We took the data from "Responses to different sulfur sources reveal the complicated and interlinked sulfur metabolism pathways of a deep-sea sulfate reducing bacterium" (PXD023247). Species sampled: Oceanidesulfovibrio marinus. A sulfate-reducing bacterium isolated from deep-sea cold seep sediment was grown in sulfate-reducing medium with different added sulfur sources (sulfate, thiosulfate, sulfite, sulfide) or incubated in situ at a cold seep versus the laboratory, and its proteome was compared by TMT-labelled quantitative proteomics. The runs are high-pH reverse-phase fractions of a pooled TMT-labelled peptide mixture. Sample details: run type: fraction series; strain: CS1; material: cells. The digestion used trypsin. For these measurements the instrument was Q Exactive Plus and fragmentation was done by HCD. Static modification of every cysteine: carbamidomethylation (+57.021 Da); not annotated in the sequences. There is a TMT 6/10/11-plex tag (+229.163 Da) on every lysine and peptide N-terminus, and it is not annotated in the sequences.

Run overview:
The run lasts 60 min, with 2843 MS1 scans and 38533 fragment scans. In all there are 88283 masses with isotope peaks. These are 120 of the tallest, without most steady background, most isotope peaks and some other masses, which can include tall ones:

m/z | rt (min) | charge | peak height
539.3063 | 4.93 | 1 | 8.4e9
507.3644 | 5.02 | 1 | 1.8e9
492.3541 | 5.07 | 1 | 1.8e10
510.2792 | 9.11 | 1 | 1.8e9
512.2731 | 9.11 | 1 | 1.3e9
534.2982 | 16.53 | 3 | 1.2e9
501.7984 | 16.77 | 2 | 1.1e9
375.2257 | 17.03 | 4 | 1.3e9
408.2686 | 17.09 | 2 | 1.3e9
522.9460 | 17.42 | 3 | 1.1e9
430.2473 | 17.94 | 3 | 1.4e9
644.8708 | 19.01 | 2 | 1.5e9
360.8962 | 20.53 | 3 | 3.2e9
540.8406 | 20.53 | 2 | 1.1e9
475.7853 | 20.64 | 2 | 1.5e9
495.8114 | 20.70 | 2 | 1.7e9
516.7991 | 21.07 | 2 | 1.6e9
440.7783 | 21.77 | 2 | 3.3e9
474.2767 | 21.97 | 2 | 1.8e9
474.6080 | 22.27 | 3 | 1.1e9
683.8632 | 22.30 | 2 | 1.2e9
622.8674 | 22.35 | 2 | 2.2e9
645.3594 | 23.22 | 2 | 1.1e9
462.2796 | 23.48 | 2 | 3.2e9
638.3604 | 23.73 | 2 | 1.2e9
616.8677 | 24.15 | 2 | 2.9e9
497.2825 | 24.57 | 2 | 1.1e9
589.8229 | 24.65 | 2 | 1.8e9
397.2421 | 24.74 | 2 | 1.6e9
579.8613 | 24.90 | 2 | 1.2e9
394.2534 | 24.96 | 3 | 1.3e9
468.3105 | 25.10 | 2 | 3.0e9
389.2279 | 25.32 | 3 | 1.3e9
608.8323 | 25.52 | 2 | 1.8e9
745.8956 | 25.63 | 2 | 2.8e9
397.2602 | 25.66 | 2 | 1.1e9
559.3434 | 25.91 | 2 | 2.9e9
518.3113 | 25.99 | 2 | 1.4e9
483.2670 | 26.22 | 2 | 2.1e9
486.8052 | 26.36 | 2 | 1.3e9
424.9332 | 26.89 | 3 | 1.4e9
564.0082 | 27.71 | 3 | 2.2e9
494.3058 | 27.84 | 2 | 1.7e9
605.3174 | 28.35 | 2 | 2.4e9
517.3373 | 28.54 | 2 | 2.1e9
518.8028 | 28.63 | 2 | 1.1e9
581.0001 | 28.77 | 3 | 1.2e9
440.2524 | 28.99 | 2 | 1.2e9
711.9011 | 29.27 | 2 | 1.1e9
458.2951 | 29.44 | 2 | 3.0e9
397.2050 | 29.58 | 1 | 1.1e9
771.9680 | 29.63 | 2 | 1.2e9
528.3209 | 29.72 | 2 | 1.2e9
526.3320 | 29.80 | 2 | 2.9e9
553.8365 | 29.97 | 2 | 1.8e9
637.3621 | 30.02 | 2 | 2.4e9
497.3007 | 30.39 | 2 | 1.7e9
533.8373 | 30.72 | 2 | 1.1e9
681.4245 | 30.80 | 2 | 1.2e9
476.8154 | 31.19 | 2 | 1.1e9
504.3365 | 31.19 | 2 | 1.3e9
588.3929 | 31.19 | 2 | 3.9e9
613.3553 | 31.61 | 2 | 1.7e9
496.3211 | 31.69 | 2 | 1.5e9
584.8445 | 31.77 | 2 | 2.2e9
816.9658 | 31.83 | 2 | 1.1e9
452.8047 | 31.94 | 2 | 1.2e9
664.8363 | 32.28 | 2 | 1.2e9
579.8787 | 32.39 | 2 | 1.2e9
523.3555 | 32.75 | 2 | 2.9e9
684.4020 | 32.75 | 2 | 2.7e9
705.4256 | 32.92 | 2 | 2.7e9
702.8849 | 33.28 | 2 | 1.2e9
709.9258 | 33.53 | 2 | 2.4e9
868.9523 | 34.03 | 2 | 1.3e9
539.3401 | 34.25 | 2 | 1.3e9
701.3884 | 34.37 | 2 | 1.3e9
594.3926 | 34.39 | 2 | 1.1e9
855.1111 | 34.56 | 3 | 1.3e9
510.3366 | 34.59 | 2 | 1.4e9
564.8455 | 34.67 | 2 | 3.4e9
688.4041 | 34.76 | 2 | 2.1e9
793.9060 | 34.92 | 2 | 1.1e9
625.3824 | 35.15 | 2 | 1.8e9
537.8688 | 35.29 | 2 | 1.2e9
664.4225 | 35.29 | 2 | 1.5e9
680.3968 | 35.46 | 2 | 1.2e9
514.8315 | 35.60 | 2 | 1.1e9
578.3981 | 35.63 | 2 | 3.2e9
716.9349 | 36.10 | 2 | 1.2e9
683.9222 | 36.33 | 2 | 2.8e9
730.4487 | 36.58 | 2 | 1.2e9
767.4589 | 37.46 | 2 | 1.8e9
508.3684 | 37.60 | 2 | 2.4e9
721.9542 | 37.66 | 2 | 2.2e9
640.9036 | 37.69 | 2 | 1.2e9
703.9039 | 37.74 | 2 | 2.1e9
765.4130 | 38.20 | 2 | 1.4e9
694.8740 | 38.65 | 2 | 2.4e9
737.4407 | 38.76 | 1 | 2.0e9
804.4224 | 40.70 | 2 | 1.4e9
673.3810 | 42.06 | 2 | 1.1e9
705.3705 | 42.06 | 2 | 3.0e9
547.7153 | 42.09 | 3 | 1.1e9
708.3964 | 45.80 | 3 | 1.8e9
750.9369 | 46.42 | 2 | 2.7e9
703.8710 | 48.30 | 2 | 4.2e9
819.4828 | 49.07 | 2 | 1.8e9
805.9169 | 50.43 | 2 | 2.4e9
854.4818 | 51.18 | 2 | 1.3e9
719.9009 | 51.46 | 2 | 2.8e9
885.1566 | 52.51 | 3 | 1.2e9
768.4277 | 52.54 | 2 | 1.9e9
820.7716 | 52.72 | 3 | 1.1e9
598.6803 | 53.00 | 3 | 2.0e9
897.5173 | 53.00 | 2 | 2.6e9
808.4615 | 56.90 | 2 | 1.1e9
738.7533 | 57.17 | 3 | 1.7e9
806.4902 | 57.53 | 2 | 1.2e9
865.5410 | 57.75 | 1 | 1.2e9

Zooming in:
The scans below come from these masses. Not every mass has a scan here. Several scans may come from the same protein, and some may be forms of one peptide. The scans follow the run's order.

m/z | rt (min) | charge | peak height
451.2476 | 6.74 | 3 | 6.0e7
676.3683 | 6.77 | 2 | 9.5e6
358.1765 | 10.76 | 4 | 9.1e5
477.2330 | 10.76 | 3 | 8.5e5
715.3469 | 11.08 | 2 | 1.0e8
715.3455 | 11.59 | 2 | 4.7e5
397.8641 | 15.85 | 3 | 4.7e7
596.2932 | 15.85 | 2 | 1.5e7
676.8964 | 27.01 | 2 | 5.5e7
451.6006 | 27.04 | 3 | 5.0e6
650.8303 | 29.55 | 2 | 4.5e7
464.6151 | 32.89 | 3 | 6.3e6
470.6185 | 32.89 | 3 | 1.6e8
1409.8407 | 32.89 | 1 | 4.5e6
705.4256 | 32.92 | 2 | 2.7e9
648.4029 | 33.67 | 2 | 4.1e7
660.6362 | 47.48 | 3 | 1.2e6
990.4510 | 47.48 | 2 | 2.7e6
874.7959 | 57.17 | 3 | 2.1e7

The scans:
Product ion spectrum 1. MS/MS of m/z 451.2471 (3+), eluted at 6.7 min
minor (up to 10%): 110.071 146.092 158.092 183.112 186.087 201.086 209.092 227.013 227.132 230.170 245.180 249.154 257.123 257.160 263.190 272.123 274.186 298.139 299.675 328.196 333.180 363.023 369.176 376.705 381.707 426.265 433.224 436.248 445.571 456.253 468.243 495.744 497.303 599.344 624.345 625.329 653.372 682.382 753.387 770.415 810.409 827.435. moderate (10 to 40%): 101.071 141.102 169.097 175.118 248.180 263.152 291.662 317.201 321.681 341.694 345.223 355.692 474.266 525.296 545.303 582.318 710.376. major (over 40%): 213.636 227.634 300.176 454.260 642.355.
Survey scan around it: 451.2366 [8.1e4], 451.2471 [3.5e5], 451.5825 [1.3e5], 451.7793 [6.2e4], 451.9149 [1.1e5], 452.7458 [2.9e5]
Matched peaks:
101.071	Q immonium
110.071	H immonium
141.102	internal-PA-CO
158.092	y1-NH3
169.097	internal-PA
175.118	y1
186.087	internal-GQ
201.086	internal-AE
227.634	b2++
230.170	tag ion
257.123	internal-AGQ
257.160	y2-NH3
263.152	b3++
272.123	internal-AEA
274.186	y2
291.662	b4++
298.139	internal-PAE
317.201	b1
321.681	y6++
328.196	y3-NH3
345.223	y3
355.692	b5++
369.176	internal-PAEA
376.705	y7-H2O++
426.265	a2
436.248	b2-H2O
445.571	parent-NH3+++
454.260	b2
456.253	y4-H2O
468.243	internal-PAEAV
474.266	y4
495.744	b8-NH3++
497.303	a3
525.296	b3
545.303	y5
582.318	b4
624.345	y6-H2O
625.329	y6-NH3
642.355	y6
682.382	a5
710.376	b5
753.387	y7-NH3
770.415	y7
810.409	y8-NH3
827.435	y8
Best hit: SHAGQPAEAVR - high, 99%
From: GAF domain-containing protein (E8L03_01910, A0ABX6NAY6)

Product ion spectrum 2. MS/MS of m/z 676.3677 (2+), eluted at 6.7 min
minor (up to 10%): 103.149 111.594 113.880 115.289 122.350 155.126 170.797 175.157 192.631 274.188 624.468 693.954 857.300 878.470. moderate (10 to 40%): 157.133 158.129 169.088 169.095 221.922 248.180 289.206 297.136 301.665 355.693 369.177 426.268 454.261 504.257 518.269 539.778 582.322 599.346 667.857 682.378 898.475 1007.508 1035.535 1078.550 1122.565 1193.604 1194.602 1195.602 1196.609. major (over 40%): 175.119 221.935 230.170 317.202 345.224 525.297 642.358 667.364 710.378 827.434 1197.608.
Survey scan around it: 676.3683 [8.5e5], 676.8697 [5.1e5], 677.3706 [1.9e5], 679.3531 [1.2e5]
The same neutral mass as scan 1, in a different charge state and at about the same time. The peaks in common include that scan's b4, b5, b5++, y1, y2, y3, y6 and y8.
Matched peaks:
169.095	internal-PA
175.119	y1
230.170	tag ion
274.188	y2
289.206	a1
317.202	b1
345.224	y3
355.693	b5++
369.177	internal-PAEA
426.268	a2
454.261	b2
504.257	b8++
518.269	y10++
525.297	b3
539.778	b9++
582.322	b4
642.358	y6
667.364	parent-H2O++
667.857	parent-NH3++
710.378	b5
827.434	y8
878.470	b7
898.475	y9
1007.508	b8
1035.535	y10
1078.550	b9
Best hit: SHAGQPAEAVR - high, 99%
From: GAF domain-containing protein (E8L03_01910, A0ABX6NAY6)

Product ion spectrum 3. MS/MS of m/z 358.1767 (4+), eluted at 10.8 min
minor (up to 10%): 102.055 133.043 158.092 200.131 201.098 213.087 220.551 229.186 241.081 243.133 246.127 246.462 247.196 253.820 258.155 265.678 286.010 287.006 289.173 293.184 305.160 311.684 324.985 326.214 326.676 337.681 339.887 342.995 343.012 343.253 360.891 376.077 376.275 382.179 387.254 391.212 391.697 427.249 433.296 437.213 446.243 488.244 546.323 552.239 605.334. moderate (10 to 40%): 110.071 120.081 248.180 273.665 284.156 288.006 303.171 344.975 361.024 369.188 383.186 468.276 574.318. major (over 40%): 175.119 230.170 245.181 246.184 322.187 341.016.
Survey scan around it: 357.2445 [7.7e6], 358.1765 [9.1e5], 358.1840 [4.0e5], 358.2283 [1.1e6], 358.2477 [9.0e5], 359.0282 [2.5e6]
Matched peaks:
110.071	H immonium
120.081	F immonium
133.043	C(cam) immonium
158.092	y1-NH3
175.119	y1
230.170	tag ion
303.171	b3++
305.160	y2-NH3
322.187	y2
383.186	b4++
437.213	y3
468.276	b2
552.239	y4
605.334	b3
Best hit: THHCIDDFR - high, 99%
From: Dissimilatory-type sulfite reductase subunit beta (dsrB, A0A6P1ZKV4)

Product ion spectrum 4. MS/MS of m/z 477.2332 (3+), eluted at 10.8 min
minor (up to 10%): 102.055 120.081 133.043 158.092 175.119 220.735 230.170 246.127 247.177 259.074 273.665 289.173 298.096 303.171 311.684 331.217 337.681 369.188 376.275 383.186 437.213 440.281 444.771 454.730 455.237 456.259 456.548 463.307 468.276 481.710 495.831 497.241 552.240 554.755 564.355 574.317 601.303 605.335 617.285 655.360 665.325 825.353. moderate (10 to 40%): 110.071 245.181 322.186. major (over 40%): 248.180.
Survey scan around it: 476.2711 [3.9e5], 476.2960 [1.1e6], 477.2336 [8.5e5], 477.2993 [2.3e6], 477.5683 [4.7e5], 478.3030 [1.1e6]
The same neutral mass as scan 3, at another charge and at about the same time. The peaks in common include scan 3's b2, b3, b3++, b4++, y1, y2, y3 and y4.
Matched peaks:
110.071	H immonium
120.081	F immonium
133.043	C(cam) immonium
158.092	y1-NH3
175.119	y1
230.170	tag ion
303.171	b3++
322.186	y2
331.217	b1
383.186	b4++
437.213	y3
440.281	a2
468.276	b2
481.710	y7++
497.241	b6++
552.240	y4
554.755	b7++
605.335	b3
665.325	y5
825.353	y6
Best hit: THHCIDDFR - high, 99%
From: Dissimilatory-type sulfite reductase subunit beta (dsrB, A0A6P1ZKV4)

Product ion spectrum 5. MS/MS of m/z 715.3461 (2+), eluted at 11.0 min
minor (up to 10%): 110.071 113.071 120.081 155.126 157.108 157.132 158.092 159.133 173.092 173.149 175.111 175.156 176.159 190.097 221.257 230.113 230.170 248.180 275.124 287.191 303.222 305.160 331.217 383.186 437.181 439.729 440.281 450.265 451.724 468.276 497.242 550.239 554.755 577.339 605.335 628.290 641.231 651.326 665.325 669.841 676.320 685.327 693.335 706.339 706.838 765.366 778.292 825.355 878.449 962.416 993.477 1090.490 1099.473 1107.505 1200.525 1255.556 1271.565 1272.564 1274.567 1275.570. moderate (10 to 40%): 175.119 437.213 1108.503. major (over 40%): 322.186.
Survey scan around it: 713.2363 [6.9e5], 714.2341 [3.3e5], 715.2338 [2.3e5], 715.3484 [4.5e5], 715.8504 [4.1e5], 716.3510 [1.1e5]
Same neutral mass as scan 3, at another charge and at about the same time. Recurring here: that scan's b2, b3, b4++, y1, y2 and y3.
Matched peaks:
110.071	H immonium
120.081	F immonium
157.108	y1-H2O
158.092	y1-NH3
175.119	y1
230.170	tag ion
275.124	internal-HH
303.222	a1
305.160	y2-NH3
322.186	y2
331.217	b1
383.186	b4++
437.213	y3
439.729	b5++
440.281	a2
450.265	b2-H2O
468.276	b2
497.242	b6++
550.239	y8++
554.755	b7++
577.339	a3
605.335	b3
628.290	b8++
665.325	y5
706.339	parent-H2O++
706.838	parent-NH3++
765.366	b4
825.355	y6
878.449	b5
962.416	y7
993.477	b6
1090.490	b7-H2O
1099.473	y8
1108.503	b7
Best hit: THHCIDDFR - high, 99%
From: Dissimilatory-type sulfite reductase subunit beta (dsrB, A0A6P1ZKV4)

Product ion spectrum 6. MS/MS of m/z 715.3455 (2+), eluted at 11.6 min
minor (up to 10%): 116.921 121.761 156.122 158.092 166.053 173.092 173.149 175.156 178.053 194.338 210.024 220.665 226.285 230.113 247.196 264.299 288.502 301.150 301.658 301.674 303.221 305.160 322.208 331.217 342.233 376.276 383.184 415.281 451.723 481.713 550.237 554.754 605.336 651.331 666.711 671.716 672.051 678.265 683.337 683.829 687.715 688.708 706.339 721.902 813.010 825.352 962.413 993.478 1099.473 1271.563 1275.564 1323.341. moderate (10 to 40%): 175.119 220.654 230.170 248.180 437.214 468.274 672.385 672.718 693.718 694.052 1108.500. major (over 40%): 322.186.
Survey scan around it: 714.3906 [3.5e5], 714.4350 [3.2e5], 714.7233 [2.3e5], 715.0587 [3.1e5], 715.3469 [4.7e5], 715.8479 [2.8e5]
Same precursor as scan 5. Recurring here: scan 5's b7++, y1, y2, y3, y6, y7, y8 and y8++.
Matched peaks:
158.092	y1-NH3
175.119	y1
230.170	tag ion
303.221	a1
305.160	y2-NH3
322.186	y2
331.217	b1
383.184	b4++
437.214	y3
468.274	b2
481.713	y7++
550.237	y8++
554.754	b7++
605.336	b3
706.339	parent-H2O++
825.352	y6
962.413	y7
993.478	b6
1099.473	y8
1108.500	b7
Best hit: THHCIDDFR - high, 99%
From: Dissimilatory-type sulfite reductase subunit beta (dsrB, A0A6P1ZKV4)

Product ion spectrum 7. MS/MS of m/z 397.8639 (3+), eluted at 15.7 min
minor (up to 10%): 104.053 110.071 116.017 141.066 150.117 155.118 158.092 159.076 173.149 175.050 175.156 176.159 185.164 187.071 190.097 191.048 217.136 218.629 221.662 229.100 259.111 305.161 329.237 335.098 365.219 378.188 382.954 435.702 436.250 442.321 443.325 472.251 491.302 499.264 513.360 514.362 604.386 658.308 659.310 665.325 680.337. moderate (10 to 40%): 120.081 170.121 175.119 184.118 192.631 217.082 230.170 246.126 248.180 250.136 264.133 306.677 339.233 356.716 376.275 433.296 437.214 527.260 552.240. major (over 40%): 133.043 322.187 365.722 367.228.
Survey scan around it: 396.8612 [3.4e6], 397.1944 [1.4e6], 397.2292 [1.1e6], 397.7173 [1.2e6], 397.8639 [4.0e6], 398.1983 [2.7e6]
Relative to scan 6, this peptide measures about 238.11 Da lighter. Shared peaks include that scan's y1, y2 and y3. Moved by the same mass, divided by the ion's charge: that scan's b3 to 367.228 (b1 here), b4++ to 264.133 (b2++ here), b7++ to 435.702 (b5++ here).
Matched peaks:
110.071	H immonium
120.081	F immonium
133.043	C(cam) immonium
158.092	y1-NH3
175.119	y1
184.118	b1++
230.170	tag ion
264.133	b2++
305.161	y2-NH3
322.187	y2
339.233	a1
367.228	b1
378.188	b4++
435.702	b5++
437.214	y3
499.264	a2
527.260	b2
552.240	y4
665.325	y5
Best hit: HCIDDFR - high, 99%
From: Dissimilatory-type sulfite reductase subunit beta (dsrB, A0A6P1ZKV4)

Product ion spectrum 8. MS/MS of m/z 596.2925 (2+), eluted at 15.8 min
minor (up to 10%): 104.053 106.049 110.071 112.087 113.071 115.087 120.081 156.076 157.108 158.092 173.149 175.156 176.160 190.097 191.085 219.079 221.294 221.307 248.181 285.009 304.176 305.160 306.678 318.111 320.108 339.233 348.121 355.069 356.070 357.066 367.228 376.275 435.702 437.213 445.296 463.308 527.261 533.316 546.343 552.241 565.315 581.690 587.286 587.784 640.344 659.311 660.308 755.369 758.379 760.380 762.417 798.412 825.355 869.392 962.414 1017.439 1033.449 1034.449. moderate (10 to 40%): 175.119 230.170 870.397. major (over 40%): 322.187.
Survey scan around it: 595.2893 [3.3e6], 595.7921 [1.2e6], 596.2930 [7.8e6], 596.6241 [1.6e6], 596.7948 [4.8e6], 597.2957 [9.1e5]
Same neutral mass as scan 7, at another charge and at about the same time. Shared peaks include that scan's b1, b2, b5++, y1, y2, y3 and y4.
Matched peaks:
110.071	H immonium
112.087	R-NH3 immonium
120.081	F immonium
157.108	y1-H2O
158.092	y1-NH3
175.119	y1
230.170	tag ion
304.176	y2-H2O
305.160	y2-NH3
322.187	y2
339.233	a1
367.228	b1
435.702	b5++
437.213	y3
527.261	b2
552.241	y4
587.286	parent-H2O++
587.784	parent-NH3++
640.344	b3
755.369	b4
825.355	y6
870.397	b5
Best hit: HCIDDFR - high, 99%
From: Dissimilatory-type sulfite reductase subunit beta (dsrB, A0A6P1ZKV4)

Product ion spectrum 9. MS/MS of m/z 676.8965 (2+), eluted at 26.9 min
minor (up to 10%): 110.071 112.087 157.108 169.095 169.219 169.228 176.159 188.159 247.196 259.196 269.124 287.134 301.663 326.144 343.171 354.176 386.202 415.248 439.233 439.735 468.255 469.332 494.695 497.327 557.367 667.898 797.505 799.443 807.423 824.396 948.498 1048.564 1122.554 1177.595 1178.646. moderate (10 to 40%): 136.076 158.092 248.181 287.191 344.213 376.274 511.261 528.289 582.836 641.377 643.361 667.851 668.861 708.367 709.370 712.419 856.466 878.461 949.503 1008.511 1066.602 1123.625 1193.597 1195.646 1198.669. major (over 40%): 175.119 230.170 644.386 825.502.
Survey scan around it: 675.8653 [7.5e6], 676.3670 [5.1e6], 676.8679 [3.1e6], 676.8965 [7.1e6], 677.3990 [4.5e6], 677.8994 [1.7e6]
Matched peaks:
112.087	R-NH3 immonium
157.108	y1-H2O
158.092	y1-NH3
175.119	y1
230.170	tag ion
259.196	a1
287.191	b1
343.171	y3-NH3
354.176	internal-PAGQ
469.332	a3
497.327	b3
511.261	y5-NH3
528.289	y5
641.377	b5
712.419	b6
797.505	a7
799.443	y8
825.502	b7
856.466	y9
1066.602	y11
Best hit: GPLGSAIPAGQR - high, 99%
From: GAF domain-containing protein (E8L03_01910, A0ABX6NAY6)

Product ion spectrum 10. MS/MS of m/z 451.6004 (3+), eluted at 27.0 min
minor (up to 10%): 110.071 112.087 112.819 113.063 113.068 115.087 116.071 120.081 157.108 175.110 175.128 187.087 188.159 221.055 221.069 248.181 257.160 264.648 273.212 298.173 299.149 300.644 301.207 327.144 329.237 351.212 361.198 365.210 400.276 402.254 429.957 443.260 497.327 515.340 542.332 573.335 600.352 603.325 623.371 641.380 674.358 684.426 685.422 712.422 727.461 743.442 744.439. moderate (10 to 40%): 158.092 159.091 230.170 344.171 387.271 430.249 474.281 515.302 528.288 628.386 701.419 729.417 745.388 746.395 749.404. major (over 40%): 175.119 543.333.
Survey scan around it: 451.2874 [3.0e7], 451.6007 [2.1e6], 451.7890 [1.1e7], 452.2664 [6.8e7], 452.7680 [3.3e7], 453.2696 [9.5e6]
Same neutral mass as scan 9, at another charge and at about the same time. The peaks in common include that scan's b3, b5, b6, y1 and y5.
Matched peaks:
112.087	R-NH3 immonium
157.108	y1-H2O
158.092	y1-NH3
175.119	y1
230.170	tag ion
264.648	y5++
497.327	b3
528.288	y5
623.371	b5-H2O
641.380	b5
684.426	a6
712.422	b6
Best hit: GPLGSAIPAGQR - fairly high, 90%
From: GAF domain-containing protein (E8L03_01910, A0ABX6NAY6)

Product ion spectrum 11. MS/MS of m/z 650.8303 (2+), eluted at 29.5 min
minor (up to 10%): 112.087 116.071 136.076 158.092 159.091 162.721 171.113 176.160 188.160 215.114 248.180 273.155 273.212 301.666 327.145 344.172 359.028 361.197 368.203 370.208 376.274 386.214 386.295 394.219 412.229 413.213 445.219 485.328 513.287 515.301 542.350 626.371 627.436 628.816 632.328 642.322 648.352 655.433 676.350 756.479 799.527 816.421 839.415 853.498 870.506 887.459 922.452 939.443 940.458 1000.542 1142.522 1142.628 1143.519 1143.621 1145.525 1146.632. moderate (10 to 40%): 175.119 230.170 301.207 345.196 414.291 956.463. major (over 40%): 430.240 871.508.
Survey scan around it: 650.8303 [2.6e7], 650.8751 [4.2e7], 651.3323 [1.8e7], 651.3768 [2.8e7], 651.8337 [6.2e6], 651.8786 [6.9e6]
Matched peaks:
112.087	R-NH3 immonium
136.076	Y immonium
158.092	y1-NH3
159.091	W immonium
175.119	y1
230.170	tag ion
344.172	y2-NH3
345.196	b1
361.197	y2
445.219	y3-NH3
513.287	b3
642.322	parent-NH3++
648.352	a4
676.350	b4
839.415	b5
922.452	b6-H2O
939.443	y7-NH3
940.458	b6
956.463	y7
Best hit: DPAYYTWR - high, 99%
From: Dissimilatory-type sulfite reductase subunit beta (dsrB, A0A6P1ZKV4)

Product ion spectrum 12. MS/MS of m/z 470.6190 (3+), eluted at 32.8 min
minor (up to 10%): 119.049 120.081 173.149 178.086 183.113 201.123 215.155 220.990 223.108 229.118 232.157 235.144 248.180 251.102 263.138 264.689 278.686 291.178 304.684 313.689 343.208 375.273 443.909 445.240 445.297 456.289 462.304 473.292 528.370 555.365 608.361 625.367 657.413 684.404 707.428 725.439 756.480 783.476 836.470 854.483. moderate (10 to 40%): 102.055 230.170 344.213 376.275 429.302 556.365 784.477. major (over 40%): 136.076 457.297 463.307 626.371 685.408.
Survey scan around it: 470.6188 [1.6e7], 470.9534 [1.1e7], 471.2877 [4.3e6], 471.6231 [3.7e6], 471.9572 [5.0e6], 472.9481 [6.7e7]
Matched peaks:
102.055	E immonium
136.076	Y immonium
201.123	internal-VE-CO
223.108	internal-YS-CO
229.118	internal-VE
230.170	tag ion
232.157	y2++
235.144	internal-VY-CO
251.102	internal-YS
263.138	internal-VY
304.684	y3-H2O++
313.689	y3++
344.213	b1
376.275	y1
429.302	a2
445.297	y2-H2O
457.297	b2
463.307	y2
528.370	a3
556.365	b3
608.361	y3-H2O
626.371	y3
657.413	a4
685.408	b4
707.428	y4-H2O
725.439	y4
756.480	a5
784.477	b5
836.470	y5-H2O
854.483	y5
Best hit: NIVEVYSK - high, 99%
From: Dissimilatory-type sulfite reductase subunit beta (dsrB, A0A6P1ZKV4)

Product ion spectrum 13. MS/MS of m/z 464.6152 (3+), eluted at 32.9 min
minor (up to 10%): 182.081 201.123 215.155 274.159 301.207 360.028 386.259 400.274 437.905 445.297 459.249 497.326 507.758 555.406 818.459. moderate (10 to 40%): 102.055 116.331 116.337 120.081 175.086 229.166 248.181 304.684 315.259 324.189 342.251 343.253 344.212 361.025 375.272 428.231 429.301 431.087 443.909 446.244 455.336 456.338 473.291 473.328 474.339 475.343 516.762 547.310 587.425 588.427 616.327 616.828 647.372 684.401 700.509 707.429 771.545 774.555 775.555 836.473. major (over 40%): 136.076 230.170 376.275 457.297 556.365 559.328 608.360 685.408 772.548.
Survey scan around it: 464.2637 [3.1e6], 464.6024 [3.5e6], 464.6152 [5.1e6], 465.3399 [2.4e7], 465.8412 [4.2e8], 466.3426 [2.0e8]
Compared with scan 12, this peptide measures about 18.01 Da lighter. Shared peaks include scan 12's b1, b2, b3, b4 and y1. Shifted by that mass, divided by the ion's charge: scan 12's y2 to 445.297, y3 to 608.360, y3++ to 304.684, y4 to 707.429, y5 to 836.473.
Matched peaks:
102.055	E immonium
136.076	Y immonium
230.170	tag ion
304.684	y3++
344.212	b1
376.275	y1
429.301	a2
445.297	y2
457.297	b2
556.365	b3
608.360	y3
685.408	b4
707.429	y4
818.459	y5-H2O
836.473	y5
Best hit: NIVEVYS[Dehydrated]K - fairly high, 90%
From: Dissimilatory-type sulfite reductase subunit beta (dsrB, A0A6P1ZKV4)

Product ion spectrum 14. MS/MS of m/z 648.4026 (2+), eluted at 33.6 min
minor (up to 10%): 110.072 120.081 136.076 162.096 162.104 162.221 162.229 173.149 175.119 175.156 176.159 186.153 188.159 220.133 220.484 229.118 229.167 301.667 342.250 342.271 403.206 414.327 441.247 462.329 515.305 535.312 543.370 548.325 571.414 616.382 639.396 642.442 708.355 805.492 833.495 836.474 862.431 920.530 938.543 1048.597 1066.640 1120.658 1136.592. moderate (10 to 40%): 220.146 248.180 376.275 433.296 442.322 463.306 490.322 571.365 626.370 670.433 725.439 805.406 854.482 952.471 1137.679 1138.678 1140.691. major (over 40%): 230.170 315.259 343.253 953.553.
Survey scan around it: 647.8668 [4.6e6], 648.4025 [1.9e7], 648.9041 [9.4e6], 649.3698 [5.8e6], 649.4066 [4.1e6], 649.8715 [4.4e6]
Relative to scan 12, this peptide measures about 114.04 Da lighter. Shared peaks include scan 12's y1, y2, y3, y4 and y5. Shifted by that mass: that scan's b2 to 343.253 (b1 here), b3 to 442.322 (b2 here), b4 to 571.365 (b3 here), b5 to 670.433 (b4 here).
Matched peaks:
136.076	Y immonium
229.118	internal-VE
230.170	tag ion
315.259	a1
343.253	b1
376.275	y1
414.327	a2
442.322	b2
463.306	y2
543.370	a3
571.365	b3
626.370	y3
639.396	parent-H2O++
642.442	a4
670.433	b4
725.439	y4
833.495	b5
836.474	y5-H2O
854.482	y5
920.530	b6
953.553	y6
Best hit: IVEVYSK - high, 99%
From: Dissimilatory-type sulfite reductase subunit beta (dsrB, A0A6P1ZKV4)

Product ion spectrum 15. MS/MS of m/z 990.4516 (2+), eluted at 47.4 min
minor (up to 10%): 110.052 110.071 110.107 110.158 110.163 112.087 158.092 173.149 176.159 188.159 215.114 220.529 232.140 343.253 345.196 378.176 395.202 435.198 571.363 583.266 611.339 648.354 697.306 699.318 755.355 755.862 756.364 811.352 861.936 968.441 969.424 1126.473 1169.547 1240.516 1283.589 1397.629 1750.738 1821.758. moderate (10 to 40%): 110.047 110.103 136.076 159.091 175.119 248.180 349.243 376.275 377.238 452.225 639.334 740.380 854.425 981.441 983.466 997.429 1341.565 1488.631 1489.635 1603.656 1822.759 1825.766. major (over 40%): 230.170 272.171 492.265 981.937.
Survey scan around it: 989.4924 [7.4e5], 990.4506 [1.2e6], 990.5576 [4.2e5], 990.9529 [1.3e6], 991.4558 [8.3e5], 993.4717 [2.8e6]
Matched peaks:
112.087	R-NH3 immonium
136.076	Y immonium
158.092	y1-NH3
159.091	W immonium
175.119	y1
215.114	y2-NH3
230.170	tag ion
232.140	y2
349.243	a1
377.238	b1
378.176	y3-NH3
395.202	y3
435.198	y4-NH3
452.225	y4
492.265	b2
583.266	y5
611.339	a3
639.334	b3
697.306	y6
740.380	b4
811.352	y7
854.425	b5
981.441	parent-H2O++
981.937	parent-NH3++
983.466	b6
997.429	y8
1126.473	y9
1169.547	b7
1240.516	y10
1283.589	b8
1341.565	y11
1397.629	b9
1488.631	y12
1489.635	y12 isotope
1603.656	y13
Best hit: FDFTNEWNNMGYGR - high, 99%
From: Polysaccharide deacetylase (DQK91_05390, A0A6P1ZP36)

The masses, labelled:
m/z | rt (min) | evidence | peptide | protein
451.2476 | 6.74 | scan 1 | SHAGQPAEAVR | GAF domain-containing protein (A0ABX6NAY6)
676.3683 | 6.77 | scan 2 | SHAGQPAEAVR | GAF domain-containing protein (A0ABX6NAY6)
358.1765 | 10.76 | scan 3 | THHCIDDFR | dsrB
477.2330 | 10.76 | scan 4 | THHCIDDFR | dsrB
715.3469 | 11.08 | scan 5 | THHCIDDFR | dsrB
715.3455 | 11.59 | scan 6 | THHCIDDFR | dsrB
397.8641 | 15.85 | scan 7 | HCIDDFR | dsrB
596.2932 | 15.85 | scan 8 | HCIDDFR | dsrB
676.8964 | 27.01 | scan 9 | GPLGSAIPAGQR | GAF domain-containing protein (A0ABX6NAY6)
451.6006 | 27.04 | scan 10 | GPLGSAIPAGQR | GAF domain-containing protein (A0ABX6NAY6)
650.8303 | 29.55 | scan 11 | DPAYYTWR | dsrB
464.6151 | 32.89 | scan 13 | NIVEVYS[Dehydrated]K | dsrB
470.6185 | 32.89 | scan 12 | NIVEVYSK | dsrB
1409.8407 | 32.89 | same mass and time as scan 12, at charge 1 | NIVEVYSK | dsrB
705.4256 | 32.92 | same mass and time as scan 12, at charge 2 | NIVEVYSK | dsrB
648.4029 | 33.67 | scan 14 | IVEVYSK | dsrB
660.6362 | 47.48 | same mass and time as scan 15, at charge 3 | FDFTNEWNNMGYGR | Polysaccharide deacetylase (A0A6P1ZP36)
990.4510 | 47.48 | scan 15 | FDFTNEWNNMGYGR | Polysaccharide deacetylase (A0A6P1ZP36)
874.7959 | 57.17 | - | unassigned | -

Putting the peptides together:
- Scans 1, 2, 9 and 10: 2 peptides of GAF domain-containing protein (E8L03_01910, A0ABX6NAY6). These scans cover residues 73-84 and 394-404 of its 432 residues.
- Scans 3, 4, 5, 6, 7, 8, 11, 12, 13 and 14: 5 peptides of Dissimilatory-type sulfite reductase subunit beta (dsrB, A0A6P1ZKV4). These scans cover residues 322-329 and 358-374 of its 386 residues.